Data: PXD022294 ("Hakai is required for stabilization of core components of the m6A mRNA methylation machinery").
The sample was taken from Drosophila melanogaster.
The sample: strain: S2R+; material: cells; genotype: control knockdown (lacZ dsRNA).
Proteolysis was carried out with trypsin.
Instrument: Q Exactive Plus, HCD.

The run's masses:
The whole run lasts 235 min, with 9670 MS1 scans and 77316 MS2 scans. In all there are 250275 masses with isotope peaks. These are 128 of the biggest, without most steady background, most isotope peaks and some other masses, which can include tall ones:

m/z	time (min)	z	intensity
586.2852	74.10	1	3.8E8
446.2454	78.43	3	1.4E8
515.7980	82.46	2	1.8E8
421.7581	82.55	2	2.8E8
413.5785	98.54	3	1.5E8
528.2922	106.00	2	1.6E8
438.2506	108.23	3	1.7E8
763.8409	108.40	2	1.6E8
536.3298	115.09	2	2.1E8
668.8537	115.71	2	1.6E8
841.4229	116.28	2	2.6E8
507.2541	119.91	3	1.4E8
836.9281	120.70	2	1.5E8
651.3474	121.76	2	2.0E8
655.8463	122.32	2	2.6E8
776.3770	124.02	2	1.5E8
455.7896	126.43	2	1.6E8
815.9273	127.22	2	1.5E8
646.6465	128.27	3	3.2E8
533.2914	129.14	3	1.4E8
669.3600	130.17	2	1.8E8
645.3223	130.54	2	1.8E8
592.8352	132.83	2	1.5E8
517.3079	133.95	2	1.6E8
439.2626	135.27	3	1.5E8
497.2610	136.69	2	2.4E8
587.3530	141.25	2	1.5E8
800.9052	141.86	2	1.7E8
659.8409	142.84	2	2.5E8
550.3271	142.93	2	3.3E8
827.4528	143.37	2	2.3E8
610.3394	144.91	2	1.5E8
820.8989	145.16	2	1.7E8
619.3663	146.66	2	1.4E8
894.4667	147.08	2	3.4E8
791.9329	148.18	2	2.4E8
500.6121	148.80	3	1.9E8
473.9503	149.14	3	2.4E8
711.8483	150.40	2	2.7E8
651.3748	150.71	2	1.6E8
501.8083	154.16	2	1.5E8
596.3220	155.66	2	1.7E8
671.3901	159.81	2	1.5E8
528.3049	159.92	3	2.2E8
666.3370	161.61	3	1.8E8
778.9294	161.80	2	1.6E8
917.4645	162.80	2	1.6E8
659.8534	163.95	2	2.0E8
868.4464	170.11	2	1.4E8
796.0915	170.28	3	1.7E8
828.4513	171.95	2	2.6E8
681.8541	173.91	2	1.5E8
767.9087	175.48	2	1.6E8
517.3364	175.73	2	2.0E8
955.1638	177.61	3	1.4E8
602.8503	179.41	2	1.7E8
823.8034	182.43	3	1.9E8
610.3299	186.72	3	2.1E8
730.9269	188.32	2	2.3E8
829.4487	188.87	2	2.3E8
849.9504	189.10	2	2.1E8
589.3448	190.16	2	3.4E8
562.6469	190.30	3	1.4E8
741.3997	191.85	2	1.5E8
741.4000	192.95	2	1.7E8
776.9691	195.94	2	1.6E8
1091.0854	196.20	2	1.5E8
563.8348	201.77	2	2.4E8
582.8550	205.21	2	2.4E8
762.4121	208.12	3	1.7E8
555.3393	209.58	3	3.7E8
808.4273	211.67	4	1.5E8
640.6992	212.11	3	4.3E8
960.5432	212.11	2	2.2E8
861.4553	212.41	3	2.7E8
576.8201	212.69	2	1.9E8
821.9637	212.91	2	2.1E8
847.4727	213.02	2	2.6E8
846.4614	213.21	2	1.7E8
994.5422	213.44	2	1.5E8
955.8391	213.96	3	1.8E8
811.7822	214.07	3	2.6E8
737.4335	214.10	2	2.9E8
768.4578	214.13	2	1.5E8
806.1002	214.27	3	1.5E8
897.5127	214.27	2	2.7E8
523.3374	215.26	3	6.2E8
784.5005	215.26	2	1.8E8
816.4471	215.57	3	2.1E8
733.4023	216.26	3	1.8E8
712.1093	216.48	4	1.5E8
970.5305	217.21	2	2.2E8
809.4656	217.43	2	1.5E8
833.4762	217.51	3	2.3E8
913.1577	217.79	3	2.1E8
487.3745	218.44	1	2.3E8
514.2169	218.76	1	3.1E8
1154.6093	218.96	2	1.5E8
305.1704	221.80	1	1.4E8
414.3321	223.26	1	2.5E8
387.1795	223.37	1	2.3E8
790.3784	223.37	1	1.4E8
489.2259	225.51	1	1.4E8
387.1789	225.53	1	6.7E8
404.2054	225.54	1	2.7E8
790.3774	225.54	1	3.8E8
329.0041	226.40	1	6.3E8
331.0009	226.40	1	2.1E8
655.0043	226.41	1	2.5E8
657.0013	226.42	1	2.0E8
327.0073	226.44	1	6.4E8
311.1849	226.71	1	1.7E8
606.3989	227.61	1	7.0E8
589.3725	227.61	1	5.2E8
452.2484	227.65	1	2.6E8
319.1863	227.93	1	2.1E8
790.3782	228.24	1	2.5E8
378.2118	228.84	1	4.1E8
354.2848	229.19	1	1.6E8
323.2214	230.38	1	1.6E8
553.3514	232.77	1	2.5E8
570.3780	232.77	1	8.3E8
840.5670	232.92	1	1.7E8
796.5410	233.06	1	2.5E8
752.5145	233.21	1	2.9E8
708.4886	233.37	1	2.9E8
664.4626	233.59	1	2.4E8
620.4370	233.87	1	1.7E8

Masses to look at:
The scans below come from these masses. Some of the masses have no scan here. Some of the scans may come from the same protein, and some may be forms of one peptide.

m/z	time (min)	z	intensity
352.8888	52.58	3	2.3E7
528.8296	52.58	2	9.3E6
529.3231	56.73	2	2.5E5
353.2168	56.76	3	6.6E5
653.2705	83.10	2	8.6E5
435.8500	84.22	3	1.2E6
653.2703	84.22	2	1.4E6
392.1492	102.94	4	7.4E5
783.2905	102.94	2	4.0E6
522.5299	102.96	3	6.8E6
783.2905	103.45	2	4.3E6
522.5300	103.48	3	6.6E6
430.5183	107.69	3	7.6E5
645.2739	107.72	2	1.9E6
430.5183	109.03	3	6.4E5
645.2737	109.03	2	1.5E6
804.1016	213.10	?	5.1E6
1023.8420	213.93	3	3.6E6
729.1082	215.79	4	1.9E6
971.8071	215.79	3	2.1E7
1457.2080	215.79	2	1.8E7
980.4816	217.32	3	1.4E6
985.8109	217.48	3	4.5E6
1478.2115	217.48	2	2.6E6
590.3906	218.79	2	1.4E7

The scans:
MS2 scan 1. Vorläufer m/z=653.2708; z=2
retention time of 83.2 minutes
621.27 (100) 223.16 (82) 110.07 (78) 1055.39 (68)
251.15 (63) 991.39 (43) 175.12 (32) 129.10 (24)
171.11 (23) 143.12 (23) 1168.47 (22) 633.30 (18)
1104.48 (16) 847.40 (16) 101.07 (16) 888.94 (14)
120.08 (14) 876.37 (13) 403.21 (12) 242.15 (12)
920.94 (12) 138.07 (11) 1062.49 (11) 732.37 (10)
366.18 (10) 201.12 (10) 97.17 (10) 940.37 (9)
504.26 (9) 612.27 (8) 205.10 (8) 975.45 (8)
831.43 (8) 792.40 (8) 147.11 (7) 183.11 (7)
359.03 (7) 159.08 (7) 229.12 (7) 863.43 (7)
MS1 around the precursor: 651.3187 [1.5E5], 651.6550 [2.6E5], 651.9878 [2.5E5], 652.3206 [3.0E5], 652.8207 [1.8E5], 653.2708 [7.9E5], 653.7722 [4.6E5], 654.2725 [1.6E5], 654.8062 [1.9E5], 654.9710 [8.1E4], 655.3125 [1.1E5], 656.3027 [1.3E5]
Hits:
  HIDC[Nethylmaleimide]GM[Oxidation]GFER, 0.90
Source protein: Alanine--tRNA ligase, cytoplasmic (AlaRS, Q9VLM8)
Annotated peaks:
- p-CH4SO^2, 621.27
- a2, 223.16
- Imm-H, 110.07
- y8, 1055.39
- b2, 251.15
- y8-CH4SO, 991.39
- y1, 175.12
- y9, 1168.47
- y9-CH4SO, 1104.48
- Imm-F, 120.08
- y7-CH4SO, 876.37
- b3, 366.18
- internal-ID-CO, 201.12
- y7, 940.37
- internal-GF, 205.10
- internal-ID, 229.12

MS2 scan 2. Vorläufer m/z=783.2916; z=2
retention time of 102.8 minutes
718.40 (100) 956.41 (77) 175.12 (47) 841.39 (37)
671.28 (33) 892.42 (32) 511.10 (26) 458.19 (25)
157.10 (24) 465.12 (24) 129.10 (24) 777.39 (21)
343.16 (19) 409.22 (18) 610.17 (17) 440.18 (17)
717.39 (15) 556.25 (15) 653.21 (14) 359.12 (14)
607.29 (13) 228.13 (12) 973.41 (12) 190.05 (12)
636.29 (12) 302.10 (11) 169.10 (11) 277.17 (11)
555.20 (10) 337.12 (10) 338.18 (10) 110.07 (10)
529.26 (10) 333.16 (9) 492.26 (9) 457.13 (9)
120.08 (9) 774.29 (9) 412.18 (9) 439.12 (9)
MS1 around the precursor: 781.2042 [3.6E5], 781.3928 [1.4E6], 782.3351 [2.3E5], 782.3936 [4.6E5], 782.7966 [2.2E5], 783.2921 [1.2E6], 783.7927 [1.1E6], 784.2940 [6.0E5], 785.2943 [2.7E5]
Hits:
  VGADDVDGIDM[Oxidation]AYR plus an iron(III) ion in place of three protons (+52.911 Da), site not determined, 0.90
Source protein: Alanine--tRNA ligase, cytoplasmic (AlaRS, Q9VLM8)
Annotated peaks:
- y8, 956.41
- y1, 175.12
- y7, 841.39
- y5, 671.28
- y8-CH4SO, 892.42
- b5, 511.10
- b2, 157.10
- a2, 129.10
- y7-CH4SO, 777.39
- b4, 343.16
- y3, 409.22
- b6, 610.17
- y4, 556.25
- y5-CH4SO, 607.29
- b3, 228.13
- y2, 338.18
- y4-CH4SO, 492.26
- p-H2O^2, 774.29

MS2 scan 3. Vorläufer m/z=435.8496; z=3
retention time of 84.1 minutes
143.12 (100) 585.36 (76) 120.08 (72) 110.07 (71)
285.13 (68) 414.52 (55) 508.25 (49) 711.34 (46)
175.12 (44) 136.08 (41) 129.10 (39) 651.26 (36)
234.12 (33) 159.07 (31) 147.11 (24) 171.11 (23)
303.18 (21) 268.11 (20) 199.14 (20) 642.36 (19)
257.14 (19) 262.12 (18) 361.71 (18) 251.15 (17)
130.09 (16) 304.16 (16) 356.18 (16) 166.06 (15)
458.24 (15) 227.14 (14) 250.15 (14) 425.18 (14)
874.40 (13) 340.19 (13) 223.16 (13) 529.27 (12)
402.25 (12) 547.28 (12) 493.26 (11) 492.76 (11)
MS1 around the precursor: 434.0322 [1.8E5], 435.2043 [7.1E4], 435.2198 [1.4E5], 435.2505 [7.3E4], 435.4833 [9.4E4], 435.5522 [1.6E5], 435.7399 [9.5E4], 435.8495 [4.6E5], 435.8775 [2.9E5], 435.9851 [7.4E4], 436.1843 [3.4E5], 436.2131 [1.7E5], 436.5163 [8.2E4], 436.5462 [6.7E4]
Hits:
  HIDC[Nethylmaleimide]GM[Oxidation]GFER, 0.99
Source protein: Alanine--tRNA ligase, cytoplasmic (AlaRS, Q9VLM8)
Annotated peaks:
- Imm-F, 120.08
- Imm-H, 110.07
- p-CH4SO^3, 414.52
- y4, 508.25
- y1, 175.12
- b5, 651.26
- b2, 251.15
- y2, 304.16
- a2, 223.16

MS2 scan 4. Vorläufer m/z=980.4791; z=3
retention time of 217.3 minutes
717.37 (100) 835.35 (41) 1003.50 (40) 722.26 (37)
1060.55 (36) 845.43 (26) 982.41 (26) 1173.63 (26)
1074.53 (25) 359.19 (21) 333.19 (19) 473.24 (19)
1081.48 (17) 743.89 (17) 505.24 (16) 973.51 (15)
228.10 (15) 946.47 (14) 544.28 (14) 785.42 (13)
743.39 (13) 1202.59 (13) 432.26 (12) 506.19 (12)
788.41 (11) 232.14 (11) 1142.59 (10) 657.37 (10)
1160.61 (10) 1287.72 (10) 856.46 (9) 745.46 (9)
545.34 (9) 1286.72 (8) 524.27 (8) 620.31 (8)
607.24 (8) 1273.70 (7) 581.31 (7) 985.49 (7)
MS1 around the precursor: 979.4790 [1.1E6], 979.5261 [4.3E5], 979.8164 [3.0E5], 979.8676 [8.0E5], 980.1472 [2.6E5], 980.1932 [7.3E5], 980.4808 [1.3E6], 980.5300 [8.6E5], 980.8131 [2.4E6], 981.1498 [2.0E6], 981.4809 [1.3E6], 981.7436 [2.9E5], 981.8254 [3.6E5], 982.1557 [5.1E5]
Hits:
  [Delta:H(2)C(2)]-SNYDTDLFVPLFDAIQAGTGAPPYQGR, 0.90
Source protein: Alanine--tRNA ligase, cytoplasmic (AlaRS, Q9VLM8)
Annotated peaks:
- y6, 717.37
- b7, 835.35
- y10, 1003.50
- b6, 722.26
- y8, 845.43
- b8, 982.41
- y11, 1074.53
- y6^2, 359.19
- internal-PLFD, 473.24
- b9, 1081.48
- b2, 228.10
- y9, 946.47
- internal-PLFDA, 544.28
- y12, 1202.59
- b4, 506.19
- y7, 788.41
- y2, 232.14
- internal-PLFDAI, 657.37
- y5, 620.31
- b5, 607.24
- y10-H2O, 985.49

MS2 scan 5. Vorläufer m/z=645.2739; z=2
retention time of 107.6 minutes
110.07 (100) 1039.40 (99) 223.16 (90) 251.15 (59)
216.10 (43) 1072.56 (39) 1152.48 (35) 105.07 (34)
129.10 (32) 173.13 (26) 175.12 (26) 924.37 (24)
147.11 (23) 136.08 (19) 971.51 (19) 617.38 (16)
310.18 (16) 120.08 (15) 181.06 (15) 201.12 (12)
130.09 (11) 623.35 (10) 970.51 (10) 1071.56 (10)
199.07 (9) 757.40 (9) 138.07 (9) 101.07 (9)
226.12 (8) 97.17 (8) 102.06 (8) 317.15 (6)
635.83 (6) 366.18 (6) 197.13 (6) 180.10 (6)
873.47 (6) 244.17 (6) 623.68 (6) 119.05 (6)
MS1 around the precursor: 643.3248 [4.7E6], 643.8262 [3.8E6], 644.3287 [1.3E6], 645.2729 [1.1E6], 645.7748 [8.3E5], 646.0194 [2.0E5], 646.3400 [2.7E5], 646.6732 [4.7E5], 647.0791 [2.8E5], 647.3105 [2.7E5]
Against scan 1, the neutral mass is about 15.99 Da lighter. The peaks in common include scan 1's b2, b3 and y1. Shifted by that mass: that scan's y7 to 924.37, y8 to 1039.40, y9 to 1152.48.
Hits:
  HIDC[Nethylmaleimide]GMGFER, 0.90
Source protein: Alanine--tRNA ligase, cytoplasmic (AlaRS, Q9VLM8)
Annotated peaks:
- Imm-H, 110.07
- y8, 1039.40
- a2, 223.16
- b2, 251.15
- y9, 1152.48
- y1, 175.12
- y7, 924.37
- Imm-F, 120.08
- Imm-E, 102.06
- b3, 366.18

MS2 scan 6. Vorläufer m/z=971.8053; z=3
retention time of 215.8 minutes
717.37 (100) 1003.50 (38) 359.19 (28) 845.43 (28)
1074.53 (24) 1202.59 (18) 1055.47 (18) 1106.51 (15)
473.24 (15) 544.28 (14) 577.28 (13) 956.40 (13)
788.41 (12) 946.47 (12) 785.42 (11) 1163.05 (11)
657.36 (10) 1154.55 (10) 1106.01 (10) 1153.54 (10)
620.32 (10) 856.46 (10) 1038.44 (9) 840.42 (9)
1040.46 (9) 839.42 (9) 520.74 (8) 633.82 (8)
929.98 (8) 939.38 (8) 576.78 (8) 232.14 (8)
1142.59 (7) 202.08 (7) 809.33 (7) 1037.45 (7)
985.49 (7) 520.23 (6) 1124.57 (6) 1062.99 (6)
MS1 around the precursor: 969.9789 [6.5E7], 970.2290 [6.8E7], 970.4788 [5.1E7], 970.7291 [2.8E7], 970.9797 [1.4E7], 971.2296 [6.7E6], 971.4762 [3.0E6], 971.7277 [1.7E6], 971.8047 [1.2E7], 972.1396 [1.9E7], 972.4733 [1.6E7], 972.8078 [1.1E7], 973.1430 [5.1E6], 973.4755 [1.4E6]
Compared with scan 4, the neutral mass is about 26.02 Da lighter. The peaks in common include that scan's y6, y6^2, y7, y8, y9, y10, y11 and y12. Moved by the same mass: that scan's b2 to 202.08, b7 to 809.33, b8 to 956.40, b9 to 1055.47.
Hits:
  SNYDTDLFVPLFDAIQAGTGAPPYQGR, 0.99
Source protein: Alanine--tRNA ligase, cytoplasmic (AlaRS, Q9VLM8)
Annotated peaks:
- y6, 717.37
- y10, 1003.50
- y6^2, 359.19
- y8, 845.43
- y11, 1074.53
- y12, 1202.59
- b9, 1055.47
- internal-PLFD, 473.24
- internal-PLFDA, 544.28
- b8, 956.40
- y7, 788.41
- y9, 946.47
- internal-PLFDAI, 657.36
- y5, 620.32
- b9-NH3, 1038.44
- y18^2, 929.98
- b8-NH3, 939.38
- y2, 232.14
- b2, 202.08
- b7, 809.33
- b9-H2O, 1037.45
- y10-H2O, 985.49

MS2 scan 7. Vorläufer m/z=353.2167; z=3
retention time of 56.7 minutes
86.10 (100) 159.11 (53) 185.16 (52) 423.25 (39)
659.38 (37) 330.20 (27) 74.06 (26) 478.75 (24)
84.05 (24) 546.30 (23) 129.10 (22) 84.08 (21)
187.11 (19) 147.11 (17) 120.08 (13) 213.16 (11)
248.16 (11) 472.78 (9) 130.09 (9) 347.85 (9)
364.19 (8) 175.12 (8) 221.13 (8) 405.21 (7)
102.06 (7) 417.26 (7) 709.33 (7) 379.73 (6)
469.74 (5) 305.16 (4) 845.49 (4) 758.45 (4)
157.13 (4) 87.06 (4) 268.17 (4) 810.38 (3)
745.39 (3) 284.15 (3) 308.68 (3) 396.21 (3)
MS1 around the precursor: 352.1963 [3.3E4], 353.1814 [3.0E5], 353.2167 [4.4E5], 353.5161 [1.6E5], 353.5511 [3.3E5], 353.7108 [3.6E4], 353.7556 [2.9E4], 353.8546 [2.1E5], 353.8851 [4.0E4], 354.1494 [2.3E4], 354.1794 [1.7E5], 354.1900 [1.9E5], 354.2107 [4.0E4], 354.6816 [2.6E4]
Hits:
  LVSVIQ[Deamidated]NKR, 0.98
Source protein: Alanine--tRNA ligase, cytoplasmic (AlaRS, Q9VLM8)
Annotated peaks:
- Imm-L/I, 86.10
- internal-VS-CO, 159.11
- a2, 185.16
- y7^2, 423.25
- y5, 659.38
- y5^2, 330.20
- y4, 546.30
- Imm-K-NH3, 84.08
- internal-VS, 187.11
- b2, 213.16
- y8^2, 472.78
- y1, 175.12
- y3, 417.26
- y6^2, 379.73
- y7, 845.49
- y6, 758.45
- Imm-N, 87.06

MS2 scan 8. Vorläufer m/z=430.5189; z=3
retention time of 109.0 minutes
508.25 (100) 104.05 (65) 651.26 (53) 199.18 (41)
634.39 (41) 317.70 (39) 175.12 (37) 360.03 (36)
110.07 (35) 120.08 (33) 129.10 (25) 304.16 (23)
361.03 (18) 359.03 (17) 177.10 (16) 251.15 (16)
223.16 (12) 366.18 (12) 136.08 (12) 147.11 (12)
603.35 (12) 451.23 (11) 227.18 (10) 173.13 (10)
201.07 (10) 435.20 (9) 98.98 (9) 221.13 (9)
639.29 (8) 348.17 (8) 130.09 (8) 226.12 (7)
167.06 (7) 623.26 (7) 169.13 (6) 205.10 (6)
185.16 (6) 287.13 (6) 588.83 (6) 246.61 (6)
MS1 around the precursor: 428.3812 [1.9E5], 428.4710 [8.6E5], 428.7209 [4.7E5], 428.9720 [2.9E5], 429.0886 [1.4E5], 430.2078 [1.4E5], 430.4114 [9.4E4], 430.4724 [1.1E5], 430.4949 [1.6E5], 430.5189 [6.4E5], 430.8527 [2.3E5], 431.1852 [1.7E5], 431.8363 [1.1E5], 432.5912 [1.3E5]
The same neutral mass as scan 5, at another charge. Shared peaks include that scan's b2, b3 and y1.
Hits:
  HIDC[Nethylmaleimide]GMGFER, 0.99
Source protein: Alanine--tRNA ligase, cytoplasmic (AlaRS, Q9VLM8)
Annotated peaks:
- y4, 508.25
- Imm-M, 104.05
- b5, 651.26
- y1, 175.12
- Imm-H, 110.07
- Imm-F, 120.08
- y2, 304.16
- internal-GF-CO, 177.10
- b2, 251.15
- a2, 223.16
- b3, 366.18
- y3, 451.23
- y5, 639.29
- b3-H2O, 348.17
- y3^2, 226.12
- a5, 623.26
- internal-GF, 205.10
- y2-NH3, 287.13

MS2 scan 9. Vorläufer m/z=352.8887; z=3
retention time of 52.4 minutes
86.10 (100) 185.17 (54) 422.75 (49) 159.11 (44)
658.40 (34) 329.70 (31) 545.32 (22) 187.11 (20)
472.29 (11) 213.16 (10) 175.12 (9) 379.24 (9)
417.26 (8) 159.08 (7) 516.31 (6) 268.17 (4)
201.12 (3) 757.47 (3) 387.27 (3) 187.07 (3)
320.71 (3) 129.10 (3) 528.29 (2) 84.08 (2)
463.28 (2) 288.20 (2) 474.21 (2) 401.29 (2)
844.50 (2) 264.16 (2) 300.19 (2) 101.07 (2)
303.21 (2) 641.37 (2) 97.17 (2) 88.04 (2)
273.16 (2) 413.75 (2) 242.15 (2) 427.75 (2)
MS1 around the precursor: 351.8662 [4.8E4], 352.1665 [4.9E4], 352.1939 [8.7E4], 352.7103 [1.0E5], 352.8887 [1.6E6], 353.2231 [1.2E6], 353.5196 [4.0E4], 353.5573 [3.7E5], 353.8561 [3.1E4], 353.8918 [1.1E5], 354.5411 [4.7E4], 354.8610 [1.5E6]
Relative to scan 7, this peptide measures about 0.98 Da lighter. The peaks in common include scan 7's b2, y1 and y3. Shifted by that mass, divided by the ion's charge: that scan's y4 to 545.32, y5 to 658.40, y5^2 to 329.70, y6 to 757.47, y6^2 to 379.24.
Hits:
  LVSVIQNKR, 0.99
Source protein: Alanine--tRNA ligase, cytoplasmic (AlaRS, Q9VLM8)
Annotated peaks:
- Imm-L/I, 86.10
- a2, 185.17
- y7^2, 422.75
- internal-VS-CO, 159.11
- y5, 658.40
- y5^2, 329.70
- y4, 545.32
- internal-VS, 187.11
- y8^2, 472.29
- b2, 213.16
- y1, 175.12
- y6^2, 379.24
- y3, 417.26
- y6, 757.47
- y4-NH3, 528.29
- Imm-K-NH3, 84.08
- y8-H2O^2, 463.28
- y7, 844.50
- b3, 300.19
- Imm-Q, 101.07
- y2, 303.21
- y5-NH3, 641.37
- y4^2, 273.16
- y7-H2O^2, 413.75
- internal-IQ, 242.15

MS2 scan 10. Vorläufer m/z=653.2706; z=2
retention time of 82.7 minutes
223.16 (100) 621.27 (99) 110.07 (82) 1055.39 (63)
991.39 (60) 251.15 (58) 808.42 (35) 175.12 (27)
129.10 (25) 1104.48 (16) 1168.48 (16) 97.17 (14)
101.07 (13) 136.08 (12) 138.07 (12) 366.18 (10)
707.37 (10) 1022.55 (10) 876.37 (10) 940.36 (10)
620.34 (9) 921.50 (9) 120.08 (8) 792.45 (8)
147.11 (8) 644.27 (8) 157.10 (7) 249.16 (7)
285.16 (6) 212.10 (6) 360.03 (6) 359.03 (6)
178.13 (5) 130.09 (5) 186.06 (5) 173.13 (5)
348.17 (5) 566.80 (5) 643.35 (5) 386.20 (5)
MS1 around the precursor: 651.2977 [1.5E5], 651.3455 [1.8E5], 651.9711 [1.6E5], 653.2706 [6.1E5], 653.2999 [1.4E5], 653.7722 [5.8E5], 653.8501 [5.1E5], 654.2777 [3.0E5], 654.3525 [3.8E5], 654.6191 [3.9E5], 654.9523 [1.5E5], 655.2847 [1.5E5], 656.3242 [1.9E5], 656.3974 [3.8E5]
Same precursor as scan 1 and at about the same time. Recurring here: scan 1's b2, b3, y1, y7, y8 and y9.
Hits:
  HIDC[Nethylmaleimide]GM[Oxidation]GFER, 0.90
Source protein: Alanine--tRNA ligase, cytoplasmic (AlaRS, Q9VLM8)
Annotated peaks:
- a2, 223.16
- p-CH4SO^2, 621.27
- Imm-H, 110.07
- y8, 1055.39
- y8-CH4SO, 991.39
- b2, 251.15
- y1, 175.12
- y9-CH4SO, 1104.48
- y9, 1168.48
- b3, 366.18
- y7-CH4SO, 876.37
- y7, 940.36
- Imm-F, 120.08
- p-H2O^2, 644.27
- b3-H2O, 348.17
Likely co-fragmented peptide: GVQTLTSSSSLAR (2+, m/z 653.85): b2 157.10, b3 285.16, b4 386.20, y6 620.34, y7 707.37, y8 808.42, y9 921.50, y10 1022.55

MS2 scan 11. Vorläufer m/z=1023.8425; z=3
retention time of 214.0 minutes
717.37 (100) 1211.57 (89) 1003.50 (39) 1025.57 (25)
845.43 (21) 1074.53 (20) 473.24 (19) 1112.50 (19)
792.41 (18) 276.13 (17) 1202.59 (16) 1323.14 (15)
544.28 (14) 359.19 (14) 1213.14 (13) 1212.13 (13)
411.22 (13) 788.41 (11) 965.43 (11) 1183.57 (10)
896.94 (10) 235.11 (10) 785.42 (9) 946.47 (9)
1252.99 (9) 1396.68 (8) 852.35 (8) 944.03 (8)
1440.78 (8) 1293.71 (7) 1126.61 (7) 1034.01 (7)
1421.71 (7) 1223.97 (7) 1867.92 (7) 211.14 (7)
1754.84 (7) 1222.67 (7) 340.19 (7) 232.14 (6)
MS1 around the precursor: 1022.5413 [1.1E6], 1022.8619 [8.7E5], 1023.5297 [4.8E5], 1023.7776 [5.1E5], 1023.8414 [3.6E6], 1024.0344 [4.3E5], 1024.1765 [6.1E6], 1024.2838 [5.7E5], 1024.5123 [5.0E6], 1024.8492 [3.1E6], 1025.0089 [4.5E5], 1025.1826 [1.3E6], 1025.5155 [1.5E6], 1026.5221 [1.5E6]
Relative to scan 6, the neutral mass is about 156.11 Da heavier. Shared peaks include that scan's y6, y6^2, y7, y8, y9, y10, y11 and y12. Moved by the same mass: scan 6's b7 to 965.43 (b8 here), b8 to 1112.50 (b9 here), b9 to 1211.57 (b10 here).
Hits:
  RSNYDTDLFVPLFDAIQAGTGAPPYQGR, 0.99
Source protein: Alanine--tRNA ligase, cytoplasmic (AlaRS, Q9VLM8)
Annotated peaks:
- y6, 717.37
- b10, 1211.57
- y10, 1003.50
- y8, 845.43
- y11, 1074.53
- internal-PLFD, 473.24
- b9, 1112.50
- y12, 1202.59
- internal-PLFDA, 544.28
- y6^2, 359.19
- y7, 788.41
- b8, 965.43
- a10, 1183.57
- y9, 946.47
- b7, 852.35
- b18^2, 1034.01
- b12, 1421.71
- b16, 1867.92
- internal-PL, 211.14
- b15, 1754.84
- y2, 232.14

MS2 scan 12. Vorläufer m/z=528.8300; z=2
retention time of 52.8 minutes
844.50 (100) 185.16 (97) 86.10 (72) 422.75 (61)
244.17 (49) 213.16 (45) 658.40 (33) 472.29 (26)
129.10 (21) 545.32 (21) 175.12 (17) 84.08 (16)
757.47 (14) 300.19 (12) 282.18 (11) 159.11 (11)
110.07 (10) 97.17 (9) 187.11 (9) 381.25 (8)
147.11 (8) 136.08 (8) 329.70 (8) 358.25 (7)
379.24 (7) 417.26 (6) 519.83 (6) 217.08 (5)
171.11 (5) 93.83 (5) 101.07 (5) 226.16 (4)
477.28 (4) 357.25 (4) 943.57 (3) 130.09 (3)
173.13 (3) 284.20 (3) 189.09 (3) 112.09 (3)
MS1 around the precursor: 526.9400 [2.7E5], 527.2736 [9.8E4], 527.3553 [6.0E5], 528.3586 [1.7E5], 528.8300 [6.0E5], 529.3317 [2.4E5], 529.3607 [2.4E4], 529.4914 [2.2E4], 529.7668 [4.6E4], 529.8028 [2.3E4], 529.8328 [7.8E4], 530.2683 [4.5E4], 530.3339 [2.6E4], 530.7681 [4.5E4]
Same neutral mass as scan 9, at another charge and at about the same time. Recurring here: scan 9's y4, y5, y5^2, y6, y6^2, y7, y7^2 and y8^2.
Hits:
  LVSVIQNKR, 0.99
Source protein: Alanine--tRNA ligase, cytoplasmic (AlaRS, Q9VLM8)
Annotated peaks:
- y7, 844.50
- a2, 185.16
- Imm-L/I, 86.10
- y7^2, 422.75
- b2, 213.16
- y5, 658.40
- y8^2, 472.29
- y4, 545.32
- y1, 175.12
- Imm-K-NH3, 84.08
- y6, 757.47
- b3, 300.19
- b3-H2O, 282.18
- internal-VS-CO, 159.11
- internal-VS, 187.11
- b4-H2O, 381.25
- y5^2, 329.70
- y6^2, 379.24
- y3, 417.26
- p-H2O^2, 519.83
- Imm-Q, 101.07
- y8, 943.57
- Imm-R-NH3, 112.09

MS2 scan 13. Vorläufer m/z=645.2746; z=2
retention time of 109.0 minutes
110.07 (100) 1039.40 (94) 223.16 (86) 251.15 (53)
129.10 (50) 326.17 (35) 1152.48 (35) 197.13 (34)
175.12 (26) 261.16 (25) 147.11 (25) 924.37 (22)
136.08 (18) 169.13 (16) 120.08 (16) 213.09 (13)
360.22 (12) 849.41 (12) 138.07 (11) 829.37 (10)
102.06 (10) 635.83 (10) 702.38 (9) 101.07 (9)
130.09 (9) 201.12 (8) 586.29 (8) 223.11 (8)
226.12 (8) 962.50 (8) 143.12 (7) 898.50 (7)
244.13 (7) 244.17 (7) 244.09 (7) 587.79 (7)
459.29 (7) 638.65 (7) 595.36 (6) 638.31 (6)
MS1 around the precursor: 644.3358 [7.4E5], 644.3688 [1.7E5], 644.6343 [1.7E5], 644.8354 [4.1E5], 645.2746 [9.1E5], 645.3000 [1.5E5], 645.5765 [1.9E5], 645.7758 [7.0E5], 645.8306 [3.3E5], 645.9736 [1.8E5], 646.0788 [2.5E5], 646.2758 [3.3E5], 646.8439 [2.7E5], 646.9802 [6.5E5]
Same precursor as scan 5. Recurring here: scan 5's b2, y1, y7, y8 and y9.
Hits:
  HIDC[Nethylmaleimide]GMGFER, 0.90
Source protein: Alanine--tRNA ligase, cytoplasmic (AlaRS, Q9VLM8)
Annotated peaks:
- Imm-H, 110.07
- y8, 1039.40
- a2, 223.16
- b2, 251.15
- y9, 1152.48
- y1, 175.12
- y7, 924.37
- Imm-F, 120.08
- Imm-E, 102.06

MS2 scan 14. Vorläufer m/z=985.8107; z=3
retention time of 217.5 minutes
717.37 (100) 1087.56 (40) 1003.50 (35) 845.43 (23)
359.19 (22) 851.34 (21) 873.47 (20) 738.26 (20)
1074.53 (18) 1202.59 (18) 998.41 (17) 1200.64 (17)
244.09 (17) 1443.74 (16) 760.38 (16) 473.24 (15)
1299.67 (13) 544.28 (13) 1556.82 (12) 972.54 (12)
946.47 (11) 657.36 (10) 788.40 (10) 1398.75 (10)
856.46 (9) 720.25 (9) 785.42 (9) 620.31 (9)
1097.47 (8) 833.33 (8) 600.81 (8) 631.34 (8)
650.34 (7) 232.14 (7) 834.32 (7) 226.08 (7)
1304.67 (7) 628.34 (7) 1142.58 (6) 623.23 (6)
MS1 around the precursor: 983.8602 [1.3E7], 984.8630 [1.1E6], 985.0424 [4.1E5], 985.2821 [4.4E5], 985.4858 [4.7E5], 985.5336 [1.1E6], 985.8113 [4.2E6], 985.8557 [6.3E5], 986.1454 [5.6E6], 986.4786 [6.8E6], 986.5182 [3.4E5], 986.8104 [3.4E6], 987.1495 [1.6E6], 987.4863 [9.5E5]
Compared with scan 6, this peptide measures about 42.02 Da heavier. Recurring here: that scan's y6, y6^2, y7, y8, y9, y10, y11 and y12. Moved by the same mass: that scan's b2 to 244.09, b7 to 851.34, b8 to 998.41, b9 to 1097.47.
Hits:
  [Acetyl]-SNYDTDLFVPLFDAIQAGTGAPPYQGR, 0.85
Source protein: Alanine--tRNA ligase, cytoplasmic (AlaRS, Q9VLM8)
Annotated peaks:
- y6, 717.37
- y10, 1003.50
- y8, 845.43
- y6^2, 359.19
- b7, 851.34
- b6, 738.26
- y11, 1074.53
- y12, 1202.59
- b8, 998.41
- b2, 244.09
- internal-PLFD, 473.24
- internal-PLFDA, 544.28
- y9, 946.47
- internal-PLFDAI, 657.36
- y7, 788.40
- b6-H2O, 720.25
- y5, 620.31
- b9, 1097.47
- b7-H2O, 833.33
- y2, 232.14
- b7-NH3, 834.32
- b2-H2O, 226.08
- b5, 623.23

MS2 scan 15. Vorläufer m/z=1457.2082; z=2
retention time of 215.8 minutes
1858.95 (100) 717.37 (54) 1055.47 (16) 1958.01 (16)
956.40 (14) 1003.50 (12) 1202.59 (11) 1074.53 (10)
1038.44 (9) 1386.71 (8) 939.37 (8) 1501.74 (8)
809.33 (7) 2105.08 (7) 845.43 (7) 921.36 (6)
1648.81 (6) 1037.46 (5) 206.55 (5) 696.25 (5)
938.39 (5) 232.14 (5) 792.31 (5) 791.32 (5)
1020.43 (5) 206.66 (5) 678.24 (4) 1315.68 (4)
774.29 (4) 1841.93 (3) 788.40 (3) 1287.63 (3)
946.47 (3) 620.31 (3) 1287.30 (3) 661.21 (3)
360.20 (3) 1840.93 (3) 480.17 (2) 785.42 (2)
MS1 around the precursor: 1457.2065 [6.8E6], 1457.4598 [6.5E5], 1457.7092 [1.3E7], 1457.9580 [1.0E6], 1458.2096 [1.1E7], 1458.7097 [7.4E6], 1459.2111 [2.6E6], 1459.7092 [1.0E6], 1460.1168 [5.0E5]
Same neutral mass as scan 6, at another charge and at about the same time. Recurring here: that scan's y5, y6, y7, y8, y9, y10, y11 and y12.
Hits:
  SNYDTDLFVPLFDAIQAGTGAPPYQGR, 0.99
Source protein: Alanine--tRNA ligase, cytoplasmic (AlaRS, Q9VLM8)
Annotated peaks:
- y18, 1858.95
- y6, 717.37
- b9, 1055.47
- y19, 1958.01
- b8, 956.40
- y10, 1003.50
- y12, 1202.59
- y11, 1074.53
- b9-NH3, 1038.44
- y14, 1386.71
- b8-NH3, 939.37
- y15, 1501.74
- b7, 809.33
- y20, 2105.08
- y8, 845.43
- y16, 1648.81
- b9-H2O, 1037.46
- b6, 696.25
- b8-H2O, 938.39
- y2, 232.14
- b7-NH3, 792.31
- b7-H2O, 791.32
- b6-H2O, 678.24
- y13, 1315.68
- y18-NH3, 1841.93
- y7, 788.40
- y9, 946.47
- y5, 620.31
- y3, 360.20
- y18-H2O, 1840.93
- b4, 480.17

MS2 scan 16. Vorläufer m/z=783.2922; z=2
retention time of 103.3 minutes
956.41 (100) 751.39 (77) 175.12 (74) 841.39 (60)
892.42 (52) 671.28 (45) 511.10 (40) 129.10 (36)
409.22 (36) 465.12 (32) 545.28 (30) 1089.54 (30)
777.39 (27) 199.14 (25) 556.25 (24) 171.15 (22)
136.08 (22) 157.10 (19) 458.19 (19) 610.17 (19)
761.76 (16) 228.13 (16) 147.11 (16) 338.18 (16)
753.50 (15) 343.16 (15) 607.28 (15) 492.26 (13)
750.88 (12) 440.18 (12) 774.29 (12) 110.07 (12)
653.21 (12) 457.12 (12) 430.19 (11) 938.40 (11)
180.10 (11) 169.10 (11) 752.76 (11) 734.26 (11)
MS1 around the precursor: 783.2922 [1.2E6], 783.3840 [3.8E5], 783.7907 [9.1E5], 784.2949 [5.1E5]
The same precursor as scan 2 and at about the same time. Shared peaks include scan 2's b6, y1, y2, y3, y4, y5, y7 and y8.
Hits:
  VGADDVDGIDM[Oxidation]AYR with an iron(III) ion in place of three protons (+52.911 Da) (unlocalised), 0.90
Source protein: Alanine--tRNA ligase, cytoplasmic (AlaRS, Q9VLM8)
Annotated peaks:
- y8, 956.41
- y1, 175.12
- y7, 841.39
- y8-CH4SO, 892.42
- y5, 671.28
- b5, 511.10
- a2, 129.10
- y3, 409.22
- y7-CH4SO, 777.39
- y4, 556.25
- Imm-Y, 136.08
- b2, 157.10
- b6, 610.17
- b3, 228.13
- y2, 338.18
- b4, 343.16
- y5-CH4SO, 607.28
- y4-CH4SO, 492.26
- p-H2O^2, 774.29
- y8-H2O, 938.40

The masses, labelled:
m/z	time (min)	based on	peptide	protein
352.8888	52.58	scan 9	LVSVIQNKR	AlaRS
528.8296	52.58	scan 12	LVSVIQNKR	AlaRS
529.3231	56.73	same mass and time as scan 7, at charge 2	LVSVIQ[Deamidated]NKR	AlaRS
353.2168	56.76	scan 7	LVSVIQ[Deamidated]NKR	AlaRS
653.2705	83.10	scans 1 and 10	HIDC[Nethylmaleimide]GM[Oxidation]GFER	AlaRS
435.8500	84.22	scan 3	HIDC[Nethylmaleimide]GM[Oxidation]GFER	AlaRS
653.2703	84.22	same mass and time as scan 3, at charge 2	HIDC[Nethylmaleimide]GM[Oxidation]GFER	AlaRS
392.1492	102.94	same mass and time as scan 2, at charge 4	VGADDVDGIDM[Oxidation]AYR, carrying an iron(III) ion in place of three protons (+52.911 Da) at an undetermined site	AlaRS
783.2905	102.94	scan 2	VGADDVDGIDM[Oxidation]AYR + an iron(III) ion in place of three protons (+52.911 Da) (site open)	AlaRS
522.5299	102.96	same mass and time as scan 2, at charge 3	VGADDVDGIDM[Oxidation]AYR plus an iron(III) ion in place of three protons (+52.911 Da), site not determined	AlaRS
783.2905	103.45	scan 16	VGADDVDGIDM[Oxidation]AYR + an iron(III) ion in place of three protons (+52.911 Da) (site open)	AlaRS
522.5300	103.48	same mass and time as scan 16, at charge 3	VGADDVDGIDM[Oxidation]AYR plus an iron(III) ion in place of three protons (+52.911 Da), site not determined	AlaRS
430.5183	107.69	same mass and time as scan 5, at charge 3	HIDC[Nethylmaleimide]GMGFER	AlaRS
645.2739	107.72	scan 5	HIDC[Nethylmaleimide]GMGFER	AlaRS
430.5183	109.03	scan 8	HIDC[Nethylmaleimide]GMGFER	AlaRS
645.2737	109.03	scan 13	HIDC[Nethylmaleimide]GMGFER	AlaRS
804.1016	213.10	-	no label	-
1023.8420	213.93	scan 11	RSNYDTDLFVPLFDAIQAGTGAPPYQGR	AlaRS
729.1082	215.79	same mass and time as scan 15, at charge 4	SNYDTDLFVPLFDAIQAGTGAPPYQGR	AlaRS
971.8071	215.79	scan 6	SNYDTDLFVPLFDAIQAGTGAPPYQGR	AlaRS
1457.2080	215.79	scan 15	SNYDTDLFVPLFDAIQAGTGAPPYQGR	AlaRS
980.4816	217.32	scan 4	[Delta:H(2)C(2)]-SNYDTDLFVPLFDAIQAGTGAPPYQGR	AlaRS
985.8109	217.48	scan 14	[Acetyl]-SNYDTDLFVPLFDAIQAGTGAPPYQGR	AlaRS
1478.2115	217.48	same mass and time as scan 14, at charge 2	[Acetyl]-SNYDTDLFVPLFDAIQAGTGAPPYQGR	AlaRS
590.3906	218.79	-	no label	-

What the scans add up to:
- Scans 1, 2, 3, 4, 5, 6, 7, 8, 9, 10, 11, 12, 13, 14, 15 and 16: 5 peptides of Alanine--tRNA ligase, cytoplasmic (AlaRS, Q9VLM8). These scans cover residues 236-295 of its 966 residues.